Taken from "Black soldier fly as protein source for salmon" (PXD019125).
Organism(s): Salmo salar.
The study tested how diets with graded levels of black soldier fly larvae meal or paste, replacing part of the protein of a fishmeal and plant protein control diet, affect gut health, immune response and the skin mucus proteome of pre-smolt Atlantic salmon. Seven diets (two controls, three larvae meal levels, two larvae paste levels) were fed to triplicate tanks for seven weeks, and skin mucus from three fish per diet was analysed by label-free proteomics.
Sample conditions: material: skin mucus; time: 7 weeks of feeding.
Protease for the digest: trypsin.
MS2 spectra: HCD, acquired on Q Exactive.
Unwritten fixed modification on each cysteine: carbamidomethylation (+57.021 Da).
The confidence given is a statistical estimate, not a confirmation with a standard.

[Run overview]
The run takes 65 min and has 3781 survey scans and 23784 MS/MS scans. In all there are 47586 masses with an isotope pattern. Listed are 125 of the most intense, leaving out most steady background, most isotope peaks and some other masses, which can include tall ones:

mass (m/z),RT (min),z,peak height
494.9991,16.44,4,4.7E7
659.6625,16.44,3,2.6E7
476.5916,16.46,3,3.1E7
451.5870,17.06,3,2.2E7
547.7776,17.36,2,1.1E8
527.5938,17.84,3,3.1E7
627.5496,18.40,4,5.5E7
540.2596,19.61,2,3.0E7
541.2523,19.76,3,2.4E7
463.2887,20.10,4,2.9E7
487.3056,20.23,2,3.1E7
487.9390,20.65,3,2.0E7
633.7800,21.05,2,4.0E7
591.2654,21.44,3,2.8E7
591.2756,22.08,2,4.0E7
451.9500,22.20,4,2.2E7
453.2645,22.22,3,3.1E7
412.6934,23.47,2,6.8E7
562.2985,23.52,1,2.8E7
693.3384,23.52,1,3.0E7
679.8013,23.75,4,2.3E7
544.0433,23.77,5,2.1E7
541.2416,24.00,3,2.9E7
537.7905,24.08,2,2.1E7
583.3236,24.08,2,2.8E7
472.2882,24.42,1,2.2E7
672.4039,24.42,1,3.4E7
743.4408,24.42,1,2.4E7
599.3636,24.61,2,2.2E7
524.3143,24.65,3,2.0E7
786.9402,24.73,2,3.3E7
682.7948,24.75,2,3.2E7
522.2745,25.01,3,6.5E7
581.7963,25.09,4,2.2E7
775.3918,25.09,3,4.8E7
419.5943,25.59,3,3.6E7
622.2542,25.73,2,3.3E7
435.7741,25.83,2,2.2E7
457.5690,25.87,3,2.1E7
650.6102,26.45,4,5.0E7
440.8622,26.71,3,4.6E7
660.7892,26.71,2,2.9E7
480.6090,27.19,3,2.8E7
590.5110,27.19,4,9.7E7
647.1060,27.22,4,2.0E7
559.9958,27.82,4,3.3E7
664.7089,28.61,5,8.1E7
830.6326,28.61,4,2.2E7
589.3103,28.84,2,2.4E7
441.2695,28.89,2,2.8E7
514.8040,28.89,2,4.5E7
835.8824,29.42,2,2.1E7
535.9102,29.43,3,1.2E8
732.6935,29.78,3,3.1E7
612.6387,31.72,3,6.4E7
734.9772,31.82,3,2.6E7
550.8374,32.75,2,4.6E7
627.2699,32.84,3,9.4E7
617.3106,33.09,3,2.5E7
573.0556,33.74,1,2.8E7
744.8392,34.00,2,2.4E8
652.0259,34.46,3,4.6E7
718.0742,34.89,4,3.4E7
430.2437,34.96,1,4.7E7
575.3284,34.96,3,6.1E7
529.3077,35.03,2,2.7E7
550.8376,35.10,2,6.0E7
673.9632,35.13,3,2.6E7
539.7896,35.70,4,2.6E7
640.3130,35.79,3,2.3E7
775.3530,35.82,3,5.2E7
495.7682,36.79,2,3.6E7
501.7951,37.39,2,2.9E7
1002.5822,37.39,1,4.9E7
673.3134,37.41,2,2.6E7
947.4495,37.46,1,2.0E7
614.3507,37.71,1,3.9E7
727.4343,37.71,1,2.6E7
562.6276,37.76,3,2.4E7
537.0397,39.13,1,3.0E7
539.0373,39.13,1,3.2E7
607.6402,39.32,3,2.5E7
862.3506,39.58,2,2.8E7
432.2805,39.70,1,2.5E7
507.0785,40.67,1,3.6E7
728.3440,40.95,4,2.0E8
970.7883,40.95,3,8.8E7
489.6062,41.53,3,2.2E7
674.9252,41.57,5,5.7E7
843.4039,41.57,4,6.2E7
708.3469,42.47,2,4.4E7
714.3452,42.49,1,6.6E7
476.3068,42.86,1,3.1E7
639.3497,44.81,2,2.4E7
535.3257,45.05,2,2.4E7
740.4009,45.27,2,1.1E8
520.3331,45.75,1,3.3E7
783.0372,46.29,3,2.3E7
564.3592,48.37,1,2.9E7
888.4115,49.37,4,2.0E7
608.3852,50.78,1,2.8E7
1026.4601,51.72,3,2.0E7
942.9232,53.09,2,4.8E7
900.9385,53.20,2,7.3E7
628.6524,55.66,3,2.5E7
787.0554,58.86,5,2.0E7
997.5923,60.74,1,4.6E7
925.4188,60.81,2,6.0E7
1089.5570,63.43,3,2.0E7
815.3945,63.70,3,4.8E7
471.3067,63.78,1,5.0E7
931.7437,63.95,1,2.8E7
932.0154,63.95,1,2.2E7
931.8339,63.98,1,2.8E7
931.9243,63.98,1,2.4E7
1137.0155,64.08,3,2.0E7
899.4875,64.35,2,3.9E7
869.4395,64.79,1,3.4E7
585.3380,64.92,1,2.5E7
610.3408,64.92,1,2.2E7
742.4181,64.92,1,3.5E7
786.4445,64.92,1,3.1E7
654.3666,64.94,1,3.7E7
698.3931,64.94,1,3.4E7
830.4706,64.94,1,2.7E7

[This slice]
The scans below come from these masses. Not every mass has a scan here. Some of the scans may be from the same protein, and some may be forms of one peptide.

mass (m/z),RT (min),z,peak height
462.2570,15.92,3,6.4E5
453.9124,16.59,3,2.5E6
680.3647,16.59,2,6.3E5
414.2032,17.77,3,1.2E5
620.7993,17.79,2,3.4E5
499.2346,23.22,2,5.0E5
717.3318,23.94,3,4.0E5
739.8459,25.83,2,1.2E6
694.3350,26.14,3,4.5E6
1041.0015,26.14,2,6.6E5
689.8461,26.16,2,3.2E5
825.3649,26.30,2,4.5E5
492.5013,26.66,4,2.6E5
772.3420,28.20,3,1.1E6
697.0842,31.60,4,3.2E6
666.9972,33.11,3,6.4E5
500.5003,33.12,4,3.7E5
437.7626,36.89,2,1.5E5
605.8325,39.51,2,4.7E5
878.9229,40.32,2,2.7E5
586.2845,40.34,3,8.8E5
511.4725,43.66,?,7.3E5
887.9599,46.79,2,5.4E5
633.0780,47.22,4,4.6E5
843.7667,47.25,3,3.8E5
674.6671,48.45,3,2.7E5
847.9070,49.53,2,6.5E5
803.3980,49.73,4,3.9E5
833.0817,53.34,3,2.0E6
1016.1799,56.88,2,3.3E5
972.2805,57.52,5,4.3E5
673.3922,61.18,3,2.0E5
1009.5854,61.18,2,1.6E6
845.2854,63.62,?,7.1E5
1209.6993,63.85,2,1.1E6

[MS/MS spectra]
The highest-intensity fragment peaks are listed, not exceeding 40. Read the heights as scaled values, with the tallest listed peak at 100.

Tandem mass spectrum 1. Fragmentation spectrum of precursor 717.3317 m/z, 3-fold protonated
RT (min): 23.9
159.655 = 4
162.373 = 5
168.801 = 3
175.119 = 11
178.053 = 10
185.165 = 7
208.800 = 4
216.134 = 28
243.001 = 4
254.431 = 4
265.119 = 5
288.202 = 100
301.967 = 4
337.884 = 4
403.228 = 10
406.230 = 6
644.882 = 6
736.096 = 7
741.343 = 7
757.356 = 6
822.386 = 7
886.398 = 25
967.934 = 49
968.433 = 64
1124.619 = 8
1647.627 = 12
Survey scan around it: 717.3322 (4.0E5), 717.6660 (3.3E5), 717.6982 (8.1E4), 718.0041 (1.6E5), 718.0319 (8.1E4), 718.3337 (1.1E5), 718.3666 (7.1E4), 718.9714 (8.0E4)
Putative peptide: SKYEEMQTSATRYGDDLR
Match confidence: 90%
Other contenders: none close
Source protein: Keratin, type II cytoskeletal 8 (K2C8, B5X320) (or a close relative)
Assignments: 288.20 (y2), 968.43 (y16²⁺ isotope), 967.93 (y16²⁺), 216.13 (b2), 886.40 (y15²⁺), 175.12 (y1), 403.23 (y3), 757.36 (y13²⁺)

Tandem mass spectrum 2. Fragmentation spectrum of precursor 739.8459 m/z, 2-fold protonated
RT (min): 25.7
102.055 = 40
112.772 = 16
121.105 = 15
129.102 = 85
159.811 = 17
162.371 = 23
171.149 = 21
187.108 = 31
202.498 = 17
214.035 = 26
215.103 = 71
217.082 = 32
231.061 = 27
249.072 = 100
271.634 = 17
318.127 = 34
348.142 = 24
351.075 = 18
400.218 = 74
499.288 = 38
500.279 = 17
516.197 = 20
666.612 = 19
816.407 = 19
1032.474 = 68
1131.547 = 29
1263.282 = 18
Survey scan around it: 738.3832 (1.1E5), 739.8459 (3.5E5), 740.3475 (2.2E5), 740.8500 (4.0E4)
Putative peptide: DGKVVSETSEVVDD
Match confidence: 90%
Other contenders: none close
Source protein: Keratin, type II cytoskeletal 8 (K2C8, B5X320) (or a close relative)
Assignments: 249.07 (y2), 400.22 (b4), 215.10 (int VD), 1032.47 (b10), 102.06 (imm E), 499.29 (b5), 318.13 (int SET), 217.08 (int SE), 187.11 (int VS), 1131.55 (b11), 231.06 (y2-H2O), 348.14 (y3), 816.41 (b8)

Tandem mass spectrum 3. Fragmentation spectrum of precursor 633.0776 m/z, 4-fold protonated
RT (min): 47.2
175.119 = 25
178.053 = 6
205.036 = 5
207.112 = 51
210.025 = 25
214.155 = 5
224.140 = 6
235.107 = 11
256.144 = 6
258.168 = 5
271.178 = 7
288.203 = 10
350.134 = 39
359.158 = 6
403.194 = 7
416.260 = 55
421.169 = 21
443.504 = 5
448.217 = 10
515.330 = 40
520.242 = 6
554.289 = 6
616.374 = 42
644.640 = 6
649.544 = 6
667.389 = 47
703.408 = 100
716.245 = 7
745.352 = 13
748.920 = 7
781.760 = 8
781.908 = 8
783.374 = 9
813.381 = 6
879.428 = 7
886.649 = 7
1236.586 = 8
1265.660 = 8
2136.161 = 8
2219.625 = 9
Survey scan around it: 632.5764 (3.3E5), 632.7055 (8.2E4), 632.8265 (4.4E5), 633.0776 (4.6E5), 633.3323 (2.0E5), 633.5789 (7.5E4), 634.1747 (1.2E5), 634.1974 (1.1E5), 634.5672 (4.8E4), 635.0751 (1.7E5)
Putative peptide: AYDAVKDDSWLKGDFISTVQLR isolated at M+2
Match confidence: 90%
Other contenders: none close
Source protein: Malate dehydrogenase (LOC106564857, A0A1S3L755)
Assignments: 703.41 (y6), 416.26 (y3), 207.11 (a2), 616.37 (y5), 515.33 (y4), 350.13 (b3), 175.12 (y1), 421.17 (b4), 745.35 (b7-H2O), 235.11 (b2), 288.20 (y2), 448.22 (int KGDF), 271.18 (y2-NH3), 520.24 (b5), 359.16 (int KDD), 258.17 (y4²⁺)

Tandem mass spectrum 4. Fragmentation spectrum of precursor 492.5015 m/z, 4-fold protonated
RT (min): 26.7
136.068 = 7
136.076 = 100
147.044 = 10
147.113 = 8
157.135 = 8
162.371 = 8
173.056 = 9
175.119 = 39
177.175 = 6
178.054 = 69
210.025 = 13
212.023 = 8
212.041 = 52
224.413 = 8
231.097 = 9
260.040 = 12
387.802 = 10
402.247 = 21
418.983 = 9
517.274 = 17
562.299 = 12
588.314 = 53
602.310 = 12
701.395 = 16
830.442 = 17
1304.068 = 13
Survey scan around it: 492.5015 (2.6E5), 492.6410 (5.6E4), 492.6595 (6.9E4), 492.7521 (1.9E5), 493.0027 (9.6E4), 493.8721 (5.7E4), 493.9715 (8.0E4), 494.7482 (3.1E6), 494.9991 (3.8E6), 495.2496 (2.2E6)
Putative peptide: YGDDLRSTKTEIADLNR
Match confidence: 90%
Other contenders: none close
Source protein: Keratin, type II cytoskeletal 8 (K2C8, B5X320) (or a close relative)
Assignments: 136.08 (imm Y), 588.31 (y5), 175.12 (y1), 402.25 (y3), 830.44 (y7), 517.27 (y4), 701.40 (y6), 173.06 (int GD), 231.10 (int TE)

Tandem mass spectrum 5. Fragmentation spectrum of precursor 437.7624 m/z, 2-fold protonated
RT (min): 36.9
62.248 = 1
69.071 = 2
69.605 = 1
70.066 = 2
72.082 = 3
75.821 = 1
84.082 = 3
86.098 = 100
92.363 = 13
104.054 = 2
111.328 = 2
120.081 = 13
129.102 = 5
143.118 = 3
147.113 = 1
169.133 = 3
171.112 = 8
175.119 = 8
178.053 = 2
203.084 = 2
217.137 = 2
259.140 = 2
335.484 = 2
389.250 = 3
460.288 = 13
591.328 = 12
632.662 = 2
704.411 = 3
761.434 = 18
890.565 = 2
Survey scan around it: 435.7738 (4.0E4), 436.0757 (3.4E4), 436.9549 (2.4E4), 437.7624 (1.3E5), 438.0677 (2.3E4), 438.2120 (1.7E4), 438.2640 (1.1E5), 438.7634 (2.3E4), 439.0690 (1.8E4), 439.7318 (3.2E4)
Putative peptide: IGLMALTR
Match confidence: 99%
Other contenders: none close
Source protein: carbonyl reductase (NADPH) (LOC106586631, A0A1S3PPP0)
Assignments: 86.10 (imm L/I), 761.43 (y7), 460.29 (y4), 591.33 (y5), 171.11 (b2), 175.12 (y1), 143.12 (a2), 704.41 (y6), 389.25 (y3), 259.14 (y2-NH3), 104.05 (imm M), 203.08 (int MA)

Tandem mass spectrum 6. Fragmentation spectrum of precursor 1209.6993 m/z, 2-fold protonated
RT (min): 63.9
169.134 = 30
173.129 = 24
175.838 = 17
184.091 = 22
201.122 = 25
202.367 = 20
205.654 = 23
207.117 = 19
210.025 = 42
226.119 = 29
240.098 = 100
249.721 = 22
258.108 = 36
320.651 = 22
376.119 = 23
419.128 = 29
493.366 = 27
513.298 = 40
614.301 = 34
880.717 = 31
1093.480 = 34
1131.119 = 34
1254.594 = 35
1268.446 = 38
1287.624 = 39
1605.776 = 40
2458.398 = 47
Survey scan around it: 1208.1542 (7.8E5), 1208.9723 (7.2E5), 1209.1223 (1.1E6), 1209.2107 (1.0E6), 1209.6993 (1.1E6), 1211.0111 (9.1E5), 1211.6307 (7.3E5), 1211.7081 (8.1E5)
Putative peptide: no reliable match

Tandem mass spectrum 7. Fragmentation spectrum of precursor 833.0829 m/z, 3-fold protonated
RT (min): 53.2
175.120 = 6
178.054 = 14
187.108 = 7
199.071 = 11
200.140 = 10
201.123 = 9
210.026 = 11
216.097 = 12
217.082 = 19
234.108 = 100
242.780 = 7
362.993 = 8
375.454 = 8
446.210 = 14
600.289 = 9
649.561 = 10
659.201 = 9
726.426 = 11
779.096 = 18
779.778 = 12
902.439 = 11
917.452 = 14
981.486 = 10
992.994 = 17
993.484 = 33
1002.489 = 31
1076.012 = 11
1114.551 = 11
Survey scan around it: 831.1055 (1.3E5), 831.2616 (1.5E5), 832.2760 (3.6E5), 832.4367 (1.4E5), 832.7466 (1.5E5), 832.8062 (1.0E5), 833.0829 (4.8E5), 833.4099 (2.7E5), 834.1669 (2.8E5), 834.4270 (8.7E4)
Putative peptide: AKMDATAAELVEERDTALSFLSQ isolated at M+1
Match confidence: 60%
Other contenders: none close
Source protein: Malate dehydrogenase (LOC106564857, A0A1S3L755), if the peptide is right
Assignments: 234.11 (y2), 993.48 (b19-NH3²⁺), 1002.49 (b10), 217.08 (y2-NH3), 992.99 (b19-H2O²⁺), 446.21 (b4), 216.10 (y2-H2O), 981.49 (y9), 200.14 (b2), 201.12 (int LS), 600.29 (b6-H2O)

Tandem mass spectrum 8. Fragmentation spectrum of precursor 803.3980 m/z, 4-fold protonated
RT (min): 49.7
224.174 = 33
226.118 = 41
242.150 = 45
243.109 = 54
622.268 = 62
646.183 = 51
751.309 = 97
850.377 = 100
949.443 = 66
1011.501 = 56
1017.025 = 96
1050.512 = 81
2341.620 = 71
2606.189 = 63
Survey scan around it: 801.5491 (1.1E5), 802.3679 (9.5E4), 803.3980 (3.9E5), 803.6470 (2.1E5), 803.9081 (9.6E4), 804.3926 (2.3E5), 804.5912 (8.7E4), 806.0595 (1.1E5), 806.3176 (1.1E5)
Putative peptide: QIYEEELRELQGQIKDTSVVVEMDNSR isolated at M+2
Match confidence: 30%
Other contenders: QIYEEELRELQ[+0.9840]GQIKDTSVVVEMDNSR isolated at M+1 (confidence 10%); QIYEEELRELQGQ[+0.9840]IKDTSVVVEMDNSR isolated at M+1 (confidence 10%); Q[+0.9840]IYEEELRELQGQIKDTSVVVEMDNSR isolated at M+1 (confidence 5%)
Source protein: Keratin, type II cytoskeletal 8 (K2C8, B5X320) (or a close relative), if the peptide is right
Assignments (first sequence): 850.38 (y7), 751.31 (y6), 949.44 (y8), 622.27 (y5), 242.15 (b2)

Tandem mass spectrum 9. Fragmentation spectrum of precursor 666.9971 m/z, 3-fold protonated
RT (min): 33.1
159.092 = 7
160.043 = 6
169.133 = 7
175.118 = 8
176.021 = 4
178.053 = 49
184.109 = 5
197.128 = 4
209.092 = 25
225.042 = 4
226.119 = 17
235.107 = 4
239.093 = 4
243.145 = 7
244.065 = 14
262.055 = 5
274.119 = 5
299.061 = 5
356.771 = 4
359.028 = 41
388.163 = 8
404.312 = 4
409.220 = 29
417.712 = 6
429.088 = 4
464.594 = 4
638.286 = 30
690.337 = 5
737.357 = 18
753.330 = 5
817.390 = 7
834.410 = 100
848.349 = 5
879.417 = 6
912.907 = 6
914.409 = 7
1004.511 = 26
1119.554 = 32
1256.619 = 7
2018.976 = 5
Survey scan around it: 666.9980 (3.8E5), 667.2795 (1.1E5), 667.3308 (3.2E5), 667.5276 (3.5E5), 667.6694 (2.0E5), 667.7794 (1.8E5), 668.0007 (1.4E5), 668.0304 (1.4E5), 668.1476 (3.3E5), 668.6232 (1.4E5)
Putative peptide: NKSWNIHDGLPVNDFSR
Match confidence: 99%
Other contenders: none close
Source protein: Malate dehydrogenase (LOC106564857, A0A1S3L755)
Assignments: 834.41 (y7), 1119.55 (y10), 638.29 (y5), 409.22 (y3), 1004.51 (y9), 737.36 (y6), 226.12 (b2-NH3), 175.12 (y1), 388.16 (int SWN), 243.15 (b2), 817.39 (y7-NH3), 169.13 (int PV-CO), 1256.62 (y11), 159.09 (imm W), 417.71 (y7²⁺), 274.12 (int SW), 197.13 (int PV), 235.11 (int FS)

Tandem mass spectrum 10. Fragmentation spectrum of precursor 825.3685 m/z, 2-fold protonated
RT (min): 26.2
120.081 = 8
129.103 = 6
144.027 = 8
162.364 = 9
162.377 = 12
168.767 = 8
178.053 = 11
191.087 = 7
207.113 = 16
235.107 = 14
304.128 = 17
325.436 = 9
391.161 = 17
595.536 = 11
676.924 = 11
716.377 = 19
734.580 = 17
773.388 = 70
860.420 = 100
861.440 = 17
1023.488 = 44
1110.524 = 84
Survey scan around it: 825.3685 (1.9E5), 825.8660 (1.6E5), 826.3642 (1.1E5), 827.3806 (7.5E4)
Putative peptide: SFSSMSYSGPSQGATR
Match confidence: 90%
Other contenders: none close
Source protein: Keratin, type II cytoskeletal 8 (K2C8, B5X320) (or a close relative)
Assignments: 860.42 (y9), 1110.52 (y11), 773.39 (y8), 1023.49 (y10), 716.38 (y7), 391.16 (b4-H2O), 304.13 (b3-H2O), 207.11 (a2), 235.11 (b2), 120.08 (imm F)

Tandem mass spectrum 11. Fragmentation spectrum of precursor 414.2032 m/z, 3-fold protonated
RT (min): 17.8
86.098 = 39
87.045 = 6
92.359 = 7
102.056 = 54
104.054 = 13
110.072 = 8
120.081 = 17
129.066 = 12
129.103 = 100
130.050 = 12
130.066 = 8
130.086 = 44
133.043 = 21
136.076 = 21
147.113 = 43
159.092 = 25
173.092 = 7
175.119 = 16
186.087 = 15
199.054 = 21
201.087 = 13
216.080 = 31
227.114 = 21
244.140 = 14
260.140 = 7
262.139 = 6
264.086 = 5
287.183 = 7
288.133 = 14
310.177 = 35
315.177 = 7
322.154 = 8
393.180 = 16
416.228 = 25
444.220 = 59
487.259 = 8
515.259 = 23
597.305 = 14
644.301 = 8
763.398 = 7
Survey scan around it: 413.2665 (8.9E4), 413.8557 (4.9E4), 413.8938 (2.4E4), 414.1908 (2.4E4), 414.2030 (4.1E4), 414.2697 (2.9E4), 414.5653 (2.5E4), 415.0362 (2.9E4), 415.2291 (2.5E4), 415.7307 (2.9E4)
Putative peptide: SRAEAETWYK
Match confidence: 99%
Other contenders: none close
Source protein: Keratin, type II cytoskeletal 8 (K2C8, B5X320) (or a close relative)
Assignments: 129.10 (y1-H2O), 444.22 (b4), 102.06 (imm E), 130.09 (y1-NH3), 147.11 (y1), 310.18 (y2), 159.09 (imm W), 416.23 (a4), 515.26 (b5), 136.08 (imm Y), 227.11 (b2-NH3), 597.31 (y4), 244.14 (b2), 644.30 (b6), 315.18 (b3), 287.18 (a3)

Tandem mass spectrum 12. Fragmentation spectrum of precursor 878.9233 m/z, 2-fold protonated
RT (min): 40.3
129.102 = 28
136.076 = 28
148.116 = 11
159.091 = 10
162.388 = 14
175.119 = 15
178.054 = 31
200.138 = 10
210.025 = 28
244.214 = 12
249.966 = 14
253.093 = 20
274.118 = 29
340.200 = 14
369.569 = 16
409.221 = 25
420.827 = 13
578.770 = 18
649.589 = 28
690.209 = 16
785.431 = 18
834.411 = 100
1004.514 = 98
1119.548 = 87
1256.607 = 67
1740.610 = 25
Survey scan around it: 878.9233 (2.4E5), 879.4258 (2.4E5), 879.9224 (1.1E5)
Against scan 9, this peptide measures about 242.14 Da lighter. Shared peaks include scan 9's y1, y3, y7, y9 and y11.
Putative peptide: SWNIHDGLPVNDFSR
Match confidence: 99%
Other contenders: none close
Source protein: Malate dehydrogenase (LOC106564857, A0A1S3L755)
Assignments: 834.41 (y7), 1004.51 (y9), 1119.55 (b10), 1256.61 (y11), 274.12 (b2), 409.22 (y3), 253.09 (int HD), 175.12 (y1), 159.09 (imm W)

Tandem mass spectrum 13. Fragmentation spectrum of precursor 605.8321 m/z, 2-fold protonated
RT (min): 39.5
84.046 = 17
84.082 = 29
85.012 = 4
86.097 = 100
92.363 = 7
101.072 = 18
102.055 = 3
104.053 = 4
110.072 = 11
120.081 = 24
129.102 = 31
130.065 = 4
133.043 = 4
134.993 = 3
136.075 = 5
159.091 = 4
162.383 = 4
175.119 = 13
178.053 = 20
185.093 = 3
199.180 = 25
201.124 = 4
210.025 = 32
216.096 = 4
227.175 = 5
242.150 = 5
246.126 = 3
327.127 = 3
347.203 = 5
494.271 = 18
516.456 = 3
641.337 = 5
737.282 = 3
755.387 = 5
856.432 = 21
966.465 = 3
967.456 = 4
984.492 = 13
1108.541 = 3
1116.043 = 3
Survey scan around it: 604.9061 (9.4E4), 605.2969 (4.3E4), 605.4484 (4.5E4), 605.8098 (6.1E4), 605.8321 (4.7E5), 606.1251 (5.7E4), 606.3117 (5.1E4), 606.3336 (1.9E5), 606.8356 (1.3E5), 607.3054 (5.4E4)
Putative peptide: ILQTNFFATR
Match confidence: 99%
Other contenders: none close
Source protein: carbonyl reductase (NADPH) (LOC106586631, A0A1S3PPP0)
Assignments: 86.10 (imm L/I), 199.18 (a2), 120.08 (imm F), 856.43 (y7), 494.27 (y4), 101.07 (imm Q), 84.05 (imm Q-NH3), 984.49 (y8), 175.12 (y1), 347.20 (y3), 227.18 (b2), 755.39 (y6), 641.34 (y5), 242.15 (int LQ), 216.10 (int TN), 967.46 (y8-NH3), 966.47 (y8-H2O)

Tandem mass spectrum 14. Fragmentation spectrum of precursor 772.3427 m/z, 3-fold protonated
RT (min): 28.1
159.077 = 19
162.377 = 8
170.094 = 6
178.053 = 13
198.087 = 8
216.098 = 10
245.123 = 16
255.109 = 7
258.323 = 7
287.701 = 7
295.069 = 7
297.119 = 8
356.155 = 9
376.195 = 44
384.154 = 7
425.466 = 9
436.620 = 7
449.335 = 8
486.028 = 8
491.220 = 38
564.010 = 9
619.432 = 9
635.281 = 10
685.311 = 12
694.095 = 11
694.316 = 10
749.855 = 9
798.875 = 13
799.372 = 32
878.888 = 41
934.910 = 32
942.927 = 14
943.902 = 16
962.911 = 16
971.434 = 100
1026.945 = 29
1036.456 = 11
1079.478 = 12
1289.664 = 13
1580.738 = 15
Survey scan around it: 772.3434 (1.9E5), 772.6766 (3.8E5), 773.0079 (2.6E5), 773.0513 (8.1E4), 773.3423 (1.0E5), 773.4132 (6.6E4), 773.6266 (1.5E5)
Putative peptide: TGSQGQCTQVRVEFMDDSNR
Match confidence: 90%
Other contenders: none close
Source protein: Small ribosomal subunit protein eS28 (RS28, C0H7D5)
Assignments: 971.43 (y16²⁺), 376.20 (y3), 878.89 (y14²⁺), 491.22 (y4), 1026.95 (y17-NH3²⁺), 159.08 (b2), 962.91 (y16-NH3²⁺), 942.93 (y15²⁺), 798.88 (y13²⁺), 216.10 (int SQ), 356.16 (b4-H2O), 198.09 (int SQ-H2O)

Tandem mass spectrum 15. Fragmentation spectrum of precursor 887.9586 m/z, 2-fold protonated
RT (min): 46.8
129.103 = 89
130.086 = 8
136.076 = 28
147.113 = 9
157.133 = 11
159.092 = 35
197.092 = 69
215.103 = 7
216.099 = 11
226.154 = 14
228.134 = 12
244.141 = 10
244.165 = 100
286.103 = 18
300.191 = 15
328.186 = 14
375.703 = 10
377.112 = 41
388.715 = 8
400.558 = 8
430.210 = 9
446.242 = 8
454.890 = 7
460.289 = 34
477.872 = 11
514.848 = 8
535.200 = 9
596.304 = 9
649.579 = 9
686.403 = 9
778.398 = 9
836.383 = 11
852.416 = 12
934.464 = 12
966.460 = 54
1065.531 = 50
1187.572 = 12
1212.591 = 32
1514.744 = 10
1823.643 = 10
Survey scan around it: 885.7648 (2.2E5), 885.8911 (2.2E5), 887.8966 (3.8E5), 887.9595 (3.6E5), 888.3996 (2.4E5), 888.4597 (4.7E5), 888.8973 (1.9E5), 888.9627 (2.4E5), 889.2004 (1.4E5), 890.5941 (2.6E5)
Putative peptide: [+42.0106]-TAINTANINFKWDPK
Match confidence: 90%
Other contenders: none close
Source protein: Catenin alpha-1 (ctnna1, A0ABM3ERV0)
Assignments: 244.17 (y2), 129.10 (y1-H2O), 197.09 (b2-H2O), 159.09 (imm W), 300.19 (a3), 226.15 (y2-H2O), 328.19 (b3), 596.30 (b6-H2O), 430.21 (int KWD), 147.11 (y1), 130.09 (y1-NH3), 215.10 (b2)
Likely also present: TCDWFVNNYDIART [z=2] - 377.11 (b3), 460.29 (y4), 852.42 (y7), 966.46 (y8), 1065.53 (y9)

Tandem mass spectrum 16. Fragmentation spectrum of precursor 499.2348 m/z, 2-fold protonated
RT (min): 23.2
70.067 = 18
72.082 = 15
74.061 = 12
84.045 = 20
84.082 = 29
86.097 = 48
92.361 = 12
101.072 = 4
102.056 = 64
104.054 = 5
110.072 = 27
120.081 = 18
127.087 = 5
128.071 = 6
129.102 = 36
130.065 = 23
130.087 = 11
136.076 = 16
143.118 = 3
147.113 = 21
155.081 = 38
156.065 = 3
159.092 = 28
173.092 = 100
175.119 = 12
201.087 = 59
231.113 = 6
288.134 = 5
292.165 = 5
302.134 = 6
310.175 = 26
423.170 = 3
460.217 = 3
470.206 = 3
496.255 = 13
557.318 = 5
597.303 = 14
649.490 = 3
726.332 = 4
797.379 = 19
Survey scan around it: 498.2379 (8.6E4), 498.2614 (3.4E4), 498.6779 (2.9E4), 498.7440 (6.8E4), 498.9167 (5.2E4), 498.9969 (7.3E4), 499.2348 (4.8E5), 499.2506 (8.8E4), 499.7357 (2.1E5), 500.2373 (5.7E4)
Against scan 11, the neutral mass is about 243.13 Da lighter. The peaks in common include that scan's y1, y2 and y4. Shifted by that mass: scan 11's b4 to 201.09 (b2 here).
Putative peptide: AEAETWYK
Match confidence: 99%
Other contenders: none close
Source protein: Keratin, type II cytoskeletal 8 (K2C8, B5X320) (or a close relative)
Assignments: 173.09 (a2), 102.06 (imm E), 201.09 (b2), 129.10 (y1-H2O), 84.08 (imm K-NH3), 159.09 (imm W), 310.18 (y2), 147.11 (y1), 84.05 (imm E-H2O), 797.38 (y6), 136.08 (imm Y), 597.30 (y4), 496.26 (y3), 130.09 (y1-NH3), 302.13 (int AET), 288.13 (int TW), 292.17 (y2-H2O)

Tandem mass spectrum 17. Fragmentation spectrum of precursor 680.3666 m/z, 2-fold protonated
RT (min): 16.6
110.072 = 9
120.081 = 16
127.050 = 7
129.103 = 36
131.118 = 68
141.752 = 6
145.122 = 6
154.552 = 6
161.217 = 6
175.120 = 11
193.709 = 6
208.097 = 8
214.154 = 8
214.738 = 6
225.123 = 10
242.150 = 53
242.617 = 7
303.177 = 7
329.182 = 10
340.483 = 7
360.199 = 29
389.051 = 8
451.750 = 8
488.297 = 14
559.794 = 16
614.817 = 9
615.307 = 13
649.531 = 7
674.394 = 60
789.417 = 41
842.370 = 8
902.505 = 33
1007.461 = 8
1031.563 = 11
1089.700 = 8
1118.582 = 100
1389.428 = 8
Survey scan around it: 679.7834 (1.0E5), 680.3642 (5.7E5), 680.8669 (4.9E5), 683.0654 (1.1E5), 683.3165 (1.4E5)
Putative peptide: LQSEIDSVKGQR
Match confidence: 99%
Other contenders: none close
Source protein: Keratin, type II cytoskeletal 8 (K2C8, B5X320) (or a close relative)
Assignments: 1118.58 (y10), 674.39 (y6), 242.15 (b2), 789.42 (y7), 902.51 (y8), 360.20 (y3), 559.79 (y10²⁺), 488.30 (y4), 615.31 (y11-NH3²⁺), 175.12 (y1), 329.18 (b3), 225.12 (b2-NH3), 614.82 (y11-H2O²⁺), 214.15 (a2), 303.18 (y2)

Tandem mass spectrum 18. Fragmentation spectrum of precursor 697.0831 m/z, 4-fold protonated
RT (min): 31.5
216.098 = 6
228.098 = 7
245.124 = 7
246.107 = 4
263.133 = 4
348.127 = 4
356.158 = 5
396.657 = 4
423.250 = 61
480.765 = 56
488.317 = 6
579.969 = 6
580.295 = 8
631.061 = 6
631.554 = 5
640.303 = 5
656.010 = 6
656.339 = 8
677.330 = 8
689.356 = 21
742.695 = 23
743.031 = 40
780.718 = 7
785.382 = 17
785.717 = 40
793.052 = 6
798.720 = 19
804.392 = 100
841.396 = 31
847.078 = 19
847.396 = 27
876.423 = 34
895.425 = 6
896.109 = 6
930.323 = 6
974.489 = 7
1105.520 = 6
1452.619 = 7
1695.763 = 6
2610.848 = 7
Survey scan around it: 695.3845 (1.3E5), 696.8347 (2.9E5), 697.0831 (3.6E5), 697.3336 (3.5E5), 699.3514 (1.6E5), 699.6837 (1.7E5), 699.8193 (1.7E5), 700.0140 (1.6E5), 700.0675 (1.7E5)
Putative peptide: TGSQGQCTQVRVEFMDDSNRSIIR isolated at M+1
Match confidence: 85%
Other contenders: none close
Source protein: Small ribosomal subunit protein eS28 (RS28, C0H7D5)
Assignments: 804.39 (y20³⁺), 423.25 (y7²⁺), 480.77 (y8²⁺), 785.72 (y19³⁺ isotope), 743.03 (y18³⁺ isotope), 742.70 (y18³⁺), 689.36 (y17³⁺), 847.08 (y21³⁺), 785.38 (y19³⁺), 677.33 (y11²⁺), 228.10 (b3-H2O), 974.49 (y16-NH3²⁺), 216.10 (int SQ), 579.97 (y14³⁺), 488.32 (y4), 356.16 (b4-H2O), 246.11 (b3)

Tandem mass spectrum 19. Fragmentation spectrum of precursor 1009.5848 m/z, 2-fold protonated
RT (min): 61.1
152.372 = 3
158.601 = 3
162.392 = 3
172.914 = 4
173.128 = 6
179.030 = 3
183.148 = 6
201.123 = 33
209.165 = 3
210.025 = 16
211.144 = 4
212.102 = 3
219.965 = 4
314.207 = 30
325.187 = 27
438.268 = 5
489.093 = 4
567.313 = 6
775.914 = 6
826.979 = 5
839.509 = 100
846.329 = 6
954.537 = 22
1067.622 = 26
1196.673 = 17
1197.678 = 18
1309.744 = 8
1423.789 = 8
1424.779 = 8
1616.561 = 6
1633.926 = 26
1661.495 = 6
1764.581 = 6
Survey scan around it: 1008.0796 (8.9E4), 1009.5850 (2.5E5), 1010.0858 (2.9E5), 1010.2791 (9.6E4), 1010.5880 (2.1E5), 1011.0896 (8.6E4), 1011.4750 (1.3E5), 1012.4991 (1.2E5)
Putative peptide: SLLAPLNLEIDPNIQIVR
Match confidence: 99%
Other contenders: none close
Source protein: Keratin, type II cytoskeletal 8 (K2C8, B5X320) (or a close relative)
Assignments: 839.51 (y7), 201.12 (b2), 314.21 (b3), 325.19 (int PLN), 1633.93 (y14), 1067.62 (y9), 954.54 (y8), 1197.68 (y10 isotope), 1196.67 (y10), 1423.79 (y12), 1309.74 (y11), 173.13 (a2), 567.31 (int PLNLE), 183.15 (int PL-CO), 438.27 (int PLNL), 211.14 (int PL), 212.10 (int PN)

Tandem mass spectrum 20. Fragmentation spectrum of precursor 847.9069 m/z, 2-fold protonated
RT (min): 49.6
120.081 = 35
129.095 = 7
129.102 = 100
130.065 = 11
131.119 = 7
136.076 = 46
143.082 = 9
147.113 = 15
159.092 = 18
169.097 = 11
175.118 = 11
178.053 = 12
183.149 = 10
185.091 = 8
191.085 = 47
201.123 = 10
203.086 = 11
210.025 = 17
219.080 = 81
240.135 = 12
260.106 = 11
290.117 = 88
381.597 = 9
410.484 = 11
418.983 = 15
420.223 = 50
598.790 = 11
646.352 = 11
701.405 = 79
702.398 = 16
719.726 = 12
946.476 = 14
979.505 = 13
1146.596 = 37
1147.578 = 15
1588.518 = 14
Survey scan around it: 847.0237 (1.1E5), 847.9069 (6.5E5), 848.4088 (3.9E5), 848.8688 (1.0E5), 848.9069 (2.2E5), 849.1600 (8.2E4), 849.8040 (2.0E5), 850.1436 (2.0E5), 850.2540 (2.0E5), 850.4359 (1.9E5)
Putative peptide: SMAMQSLNMPAISWK
Match confidence: 99%
Other contenders: none close
Source protein: Catenin alpha-1 (ctnna1, A0ABM3ERV0)
Assignments: 129.10 (y1-H2O), 290.12 (b3), 219.08 (b2), 420.22 (y3), 191.09 (a2), 1146.60 (y10), 159.09 (imm W), 147.11 (y1), 946.48 (y8), 169.10 (int PA), 203.09 (int MA), 260.11 (int MQ), 201.12 (int SL)

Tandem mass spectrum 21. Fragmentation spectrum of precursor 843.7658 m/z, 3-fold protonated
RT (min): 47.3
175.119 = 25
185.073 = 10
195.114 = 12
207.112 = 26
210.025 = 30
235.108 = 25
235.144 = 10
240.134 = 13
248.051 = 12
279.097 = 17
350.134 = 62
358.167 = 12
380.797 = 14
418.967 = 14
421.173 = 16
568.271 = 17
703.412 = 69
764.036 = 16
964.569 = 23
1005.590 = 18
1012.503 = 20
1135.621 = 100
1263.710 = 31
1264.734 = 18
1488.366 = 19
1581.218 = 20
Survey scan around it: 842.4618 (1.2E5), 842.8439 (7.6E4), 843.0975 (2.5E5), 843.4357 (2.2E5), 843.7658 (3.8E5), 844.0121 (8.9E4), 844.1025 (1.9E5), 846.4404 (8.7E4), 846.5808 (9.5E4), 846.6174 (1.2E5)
Putative peptide: AYDAVKDDSWLKGDFISTVQLR isolated at M+2
Match confidence: 90%
Other contenders: none close
Source protein: Malate dehydrogenase (LOC106564857, A0A1S3L755)
Assignments: 1135.62 (y10), 703.41 (y6), 350.13 (b3), 1263.71 (y11), 207.11 (a2), 235.11 (b2), 175.12 (y1), 279.10 (int YD), 421.17 (b4)

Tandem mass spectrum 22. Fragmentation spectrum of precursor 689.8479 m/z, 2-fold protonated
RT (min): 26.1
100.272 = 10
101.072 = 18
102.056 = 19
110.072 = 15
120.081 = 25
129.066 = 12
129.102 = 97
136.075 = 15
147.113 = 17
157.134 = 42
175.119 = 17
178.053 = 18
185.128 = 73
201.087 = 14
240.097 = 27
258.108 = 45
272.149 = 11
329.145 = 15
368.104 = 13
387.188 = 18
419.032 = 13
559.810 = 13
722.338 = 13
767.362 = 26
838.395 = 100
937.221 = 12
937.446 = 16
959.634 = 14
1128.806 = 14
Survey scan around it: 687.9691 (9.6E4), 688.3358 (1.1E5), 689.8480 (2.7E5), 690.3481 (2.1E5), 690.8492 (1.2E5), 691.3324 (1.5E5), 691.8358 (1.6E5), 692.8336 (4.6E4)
Putative peptide: IAEQVASFQEEK
Match confidence: 90%
Other contenders: none close
Source protein: Catenin alpha-1 (ctnna1, A0ABM3ERV0)
Assignments: 838.40 (y7), 129.10 (y1-H2O), 185.13 (b2), 258.11 (int EQ), 157.13 (a2), 240.10 (int EQ-H2O), 767.36 (y6), 120.08 (imm F), 102.06 (imm E), 101.07 (imm Q), 387.19 (y3-H2O), 147.11 (y1), 329.15 (int AEQ), 201.09 (int AE)

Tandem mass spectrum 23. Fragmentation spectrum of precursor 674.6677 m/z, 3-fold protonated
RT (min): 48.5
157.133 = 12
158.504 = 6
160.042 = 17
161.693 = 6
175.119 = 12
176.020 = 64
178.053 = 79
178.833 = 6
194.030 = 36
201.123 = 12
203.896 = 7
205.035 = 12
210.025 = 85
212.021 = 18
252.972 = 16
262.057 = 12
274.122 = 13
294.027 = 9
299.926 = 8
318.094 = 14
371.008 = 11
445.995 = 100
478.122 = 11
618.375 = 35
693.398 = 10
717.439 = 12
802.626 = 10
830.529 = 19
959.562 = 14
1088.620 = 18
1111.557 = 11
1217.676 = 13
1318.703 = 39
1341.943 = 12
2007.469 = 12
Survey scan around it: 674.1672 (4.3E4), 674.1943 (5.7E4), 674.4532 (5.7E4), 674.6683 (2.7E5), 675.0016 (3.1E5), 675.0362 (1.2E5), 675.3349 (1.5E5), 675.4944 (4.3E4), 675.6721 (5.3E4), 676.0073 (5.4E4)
Putative peptide: LCSDDITEEELVALMKR
Match confidence: 99%
Other contenders: none close
Source protein: carbonyl reductase (NADPH) (LOC106586631, A0A1S3PPP0)
Assignments: 1318.70 (y11), 618.38 (y5), 830.53 (y7), 1088.62 (y9), 959.56 (y8), 318.09 (int SDD), 274.12 (b2), 175.12 (y1), 717.44 (y6), 478.12 (int CSDD)

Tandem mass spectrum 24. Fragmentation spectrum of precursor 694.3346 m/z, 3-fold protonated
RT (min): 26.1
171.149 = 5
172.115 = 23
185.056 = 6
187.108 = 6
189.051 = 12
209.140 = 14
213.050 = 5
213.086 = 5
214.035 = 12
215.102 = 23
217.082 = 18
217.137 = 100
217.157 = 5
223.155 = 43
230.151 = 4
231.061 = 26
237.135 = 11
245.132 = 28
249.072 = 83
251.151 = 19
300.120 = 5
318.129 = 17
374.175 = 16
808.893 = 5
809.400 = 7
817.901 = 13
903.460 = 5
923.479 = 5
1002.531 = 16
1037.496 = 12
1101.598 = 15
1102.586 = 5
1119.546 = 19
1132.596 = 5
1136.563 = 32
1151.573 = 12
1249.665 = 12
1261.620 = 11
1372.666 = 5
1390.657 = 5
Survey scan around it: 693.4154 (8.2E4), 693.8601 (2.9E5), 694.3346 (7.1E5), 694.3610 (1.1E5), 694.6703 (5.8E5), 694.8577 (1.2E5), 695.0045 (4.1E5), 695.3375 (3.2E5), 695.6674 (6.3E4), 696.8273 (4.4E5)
Compared with scan 2, the neutral mass is about 602.30 Da heavier. Recurring here: that scan's y2. Moved by the same mass: scan 2's b4 to 1002.53 (b9 here), b5 to 1101.60 (b10 here).
Putative peptide: MIETKDGKVVSETSEVVDD
Match confidence: 90%
Other contenders: none close
Source protein: Keratin, type II cytoskeletal 8 (K2C8, B5X320) (or a close relative)
Assignments: 217.14 (a2), 249.07 (y2), 245.13 (b2), 231.06 (y2-H2O), 215.10 (int VD), 217.08 (int SE), 318.13 (int SET), 374.18 (b3), 1002.53 (b9), 1101.60 (b10), 817.90 (b15²⁺), 809.40 (b15-H2O²⁺ isotope), 187.11 (int VS), 903.46 (b8), 300.12 (int SET-H2O), 808.89 (b15-H2O²⁺), 230.15 (int TK)

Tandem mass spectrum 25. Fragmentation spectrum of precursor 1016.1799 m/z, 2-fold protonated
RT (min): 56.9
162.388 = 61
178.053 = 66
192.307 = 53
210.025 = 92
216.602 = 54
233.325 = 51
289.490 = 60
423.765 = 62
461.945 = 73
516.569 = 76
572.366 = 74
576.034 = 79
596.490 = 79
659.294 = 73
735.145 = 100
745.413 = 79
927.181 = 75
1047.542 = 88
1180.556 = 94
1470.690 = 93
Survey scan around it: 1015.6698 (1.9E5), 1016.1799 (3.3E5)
Putative peptide: no peptide assigned

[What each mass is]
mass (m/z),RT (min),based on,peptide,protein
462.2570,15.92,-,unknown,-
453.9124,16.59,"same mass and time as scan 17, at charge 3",LQSEIDSVKGQR,K2C8 (or a close relative)
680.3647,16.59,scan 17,LQSEIDSVKGQR,K2C8 (or a close relative)
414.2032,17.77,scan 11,SRAEAETWYK,K2C8 (or a close relative)
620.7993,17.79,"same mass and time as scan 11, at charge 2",SRAEAETWYK,K2C8 (or a close relative)
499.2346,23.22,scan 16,AEAETWYK,K2C8 (or a close relative)
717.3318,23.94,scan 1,SKYEEMQTSATRYGDDLR,K2C8 (or a close relative)
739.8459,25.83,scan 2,DGKVVSETSEVVDD,K2C8 (or a close relative)
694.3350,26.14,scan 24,MIETKDGKVVSETSEVVDD,K2C8 (or a close relative)
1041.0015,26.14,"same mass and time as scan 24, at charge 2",MIETKDGKVVSETSEVVDD,K2C8 (or a close relative)
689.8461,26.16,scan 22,IAEQVASFQEEK,ctnna1
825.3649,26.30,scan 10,SFSSMSYSGPSQGATR,K2C8 (or a close relative)
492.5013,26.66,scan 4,YGDDLRSTKTEIADLNR,K2C8 (or a close relative)
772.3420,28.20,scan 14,TGSQGQCTQVRVEFMDDSNR,RS28
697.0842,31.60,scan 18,TGSQGQCTQVRVEFMDDSNRSIIR isolated at M+1,RS28
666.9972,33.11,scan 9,NKSWNIHDGLPVNDFSR,Malate dehydrogenase (A0A1S3L755)
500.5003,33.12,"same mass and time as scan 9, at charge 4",NKSWNIHDGLPVNDFSR,Malate dehydrogenase (A0A1S3L755)
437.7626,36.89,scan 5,IGLMALTR,carbonyl reductase (NADPH) (A0A1S3PPP0)
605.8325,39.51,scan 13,ILQTNFFATR,carbonyl reductase (NADPH) (A0A1S3PPP0)
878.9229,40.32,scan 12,SWNIHDGLPVNDFSR,Malate dehydrogenase (A0A1S3L755)
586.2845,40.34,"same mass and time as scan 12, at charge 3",SWNIHDGLPVNDFSR,Malate dehydrogenase (A0A1S3L755)
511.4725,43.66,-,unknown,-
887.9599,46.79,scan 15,[+42.0106]-TAINTANINFKWDPK,ctnna1
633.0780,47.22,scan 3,AYDAVKDDSWLKGDFISTVQLR isolated at M+2,Malate dehydrogenase (A0A1S3L755)
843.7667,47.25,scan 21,AYDAVKDDSWLKGDFISTVQLR isolated at M+2,Malate dehydrogenase (A0A1S3L755)
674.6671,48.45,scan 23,LCSDDITEEELVALMKR,carbonyl reductase (NADPH) (A0A1S3PPP0)
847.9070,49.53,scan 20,SMAMQSLNMPAISWK,ctnna1
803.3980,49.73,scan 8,QIYEEELRELQGQIKDTSVVVEMDNSR isolated at M+2 (only a guess),"K2C8 (or a close relative), if the peptide is right"
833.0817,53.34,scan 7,AKMDATAAELVEERDTALSFLSQ isolated at M+1 (uncertain),"Malate dehydrogenase (A0A1S3L755), if the peptide is right"
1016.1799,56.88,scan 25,unknown,-
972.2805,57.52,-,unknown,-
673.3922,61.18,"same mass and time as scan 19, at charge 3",SLLAPLNLEIDPNIQIVR,K2C8 (or a close relative)
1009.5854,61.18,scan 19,SLLAPLNLEIDPNIQIVR,K2C8 (or a close relative)
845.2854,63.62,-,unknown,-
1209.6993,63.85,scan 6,unknown,-

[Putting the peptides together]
- Scans 1, 2, 4, 10, 11, 16, 17, 19 and 24: 9 peptides of Keratin, type II cytoskeletal 8 (K2C8, B5X320). These scans cover residues 22-37, 105-122, 308-346, 351-362 and 519-537 of its 537 residues. Scan 8 may belong here too.
- Scans 3, 9, 12 and 21: 3 peptides of Malate dehydrogenase (LOC106564857, A0A1S3L755). These scans cover residues 226-247 and 311-327 of its 350 residues. Scan 7 may belong here too.
- Scans 5, 13 and 23: 3 peptides of carbonyl reductase (NADPH) (LOC106586631, A0A1S3PPP0). These scans cover residues 109-118, 157-173 and 198-205 of its 289 residues.
- Scans 14 and 18: 2 peptides of Small ribosomal subunit protein eS28 (RS28, C0H7D5). These scans cover residues 99-122 of its 147 residues.
- Scans 15, 20 and 22: 3 peptides of Catenin alpha-1 (ctnna1, A0ABM3ERV0). These scans cover residues 2-16, 684-695 and 856-870 of its 917 residues.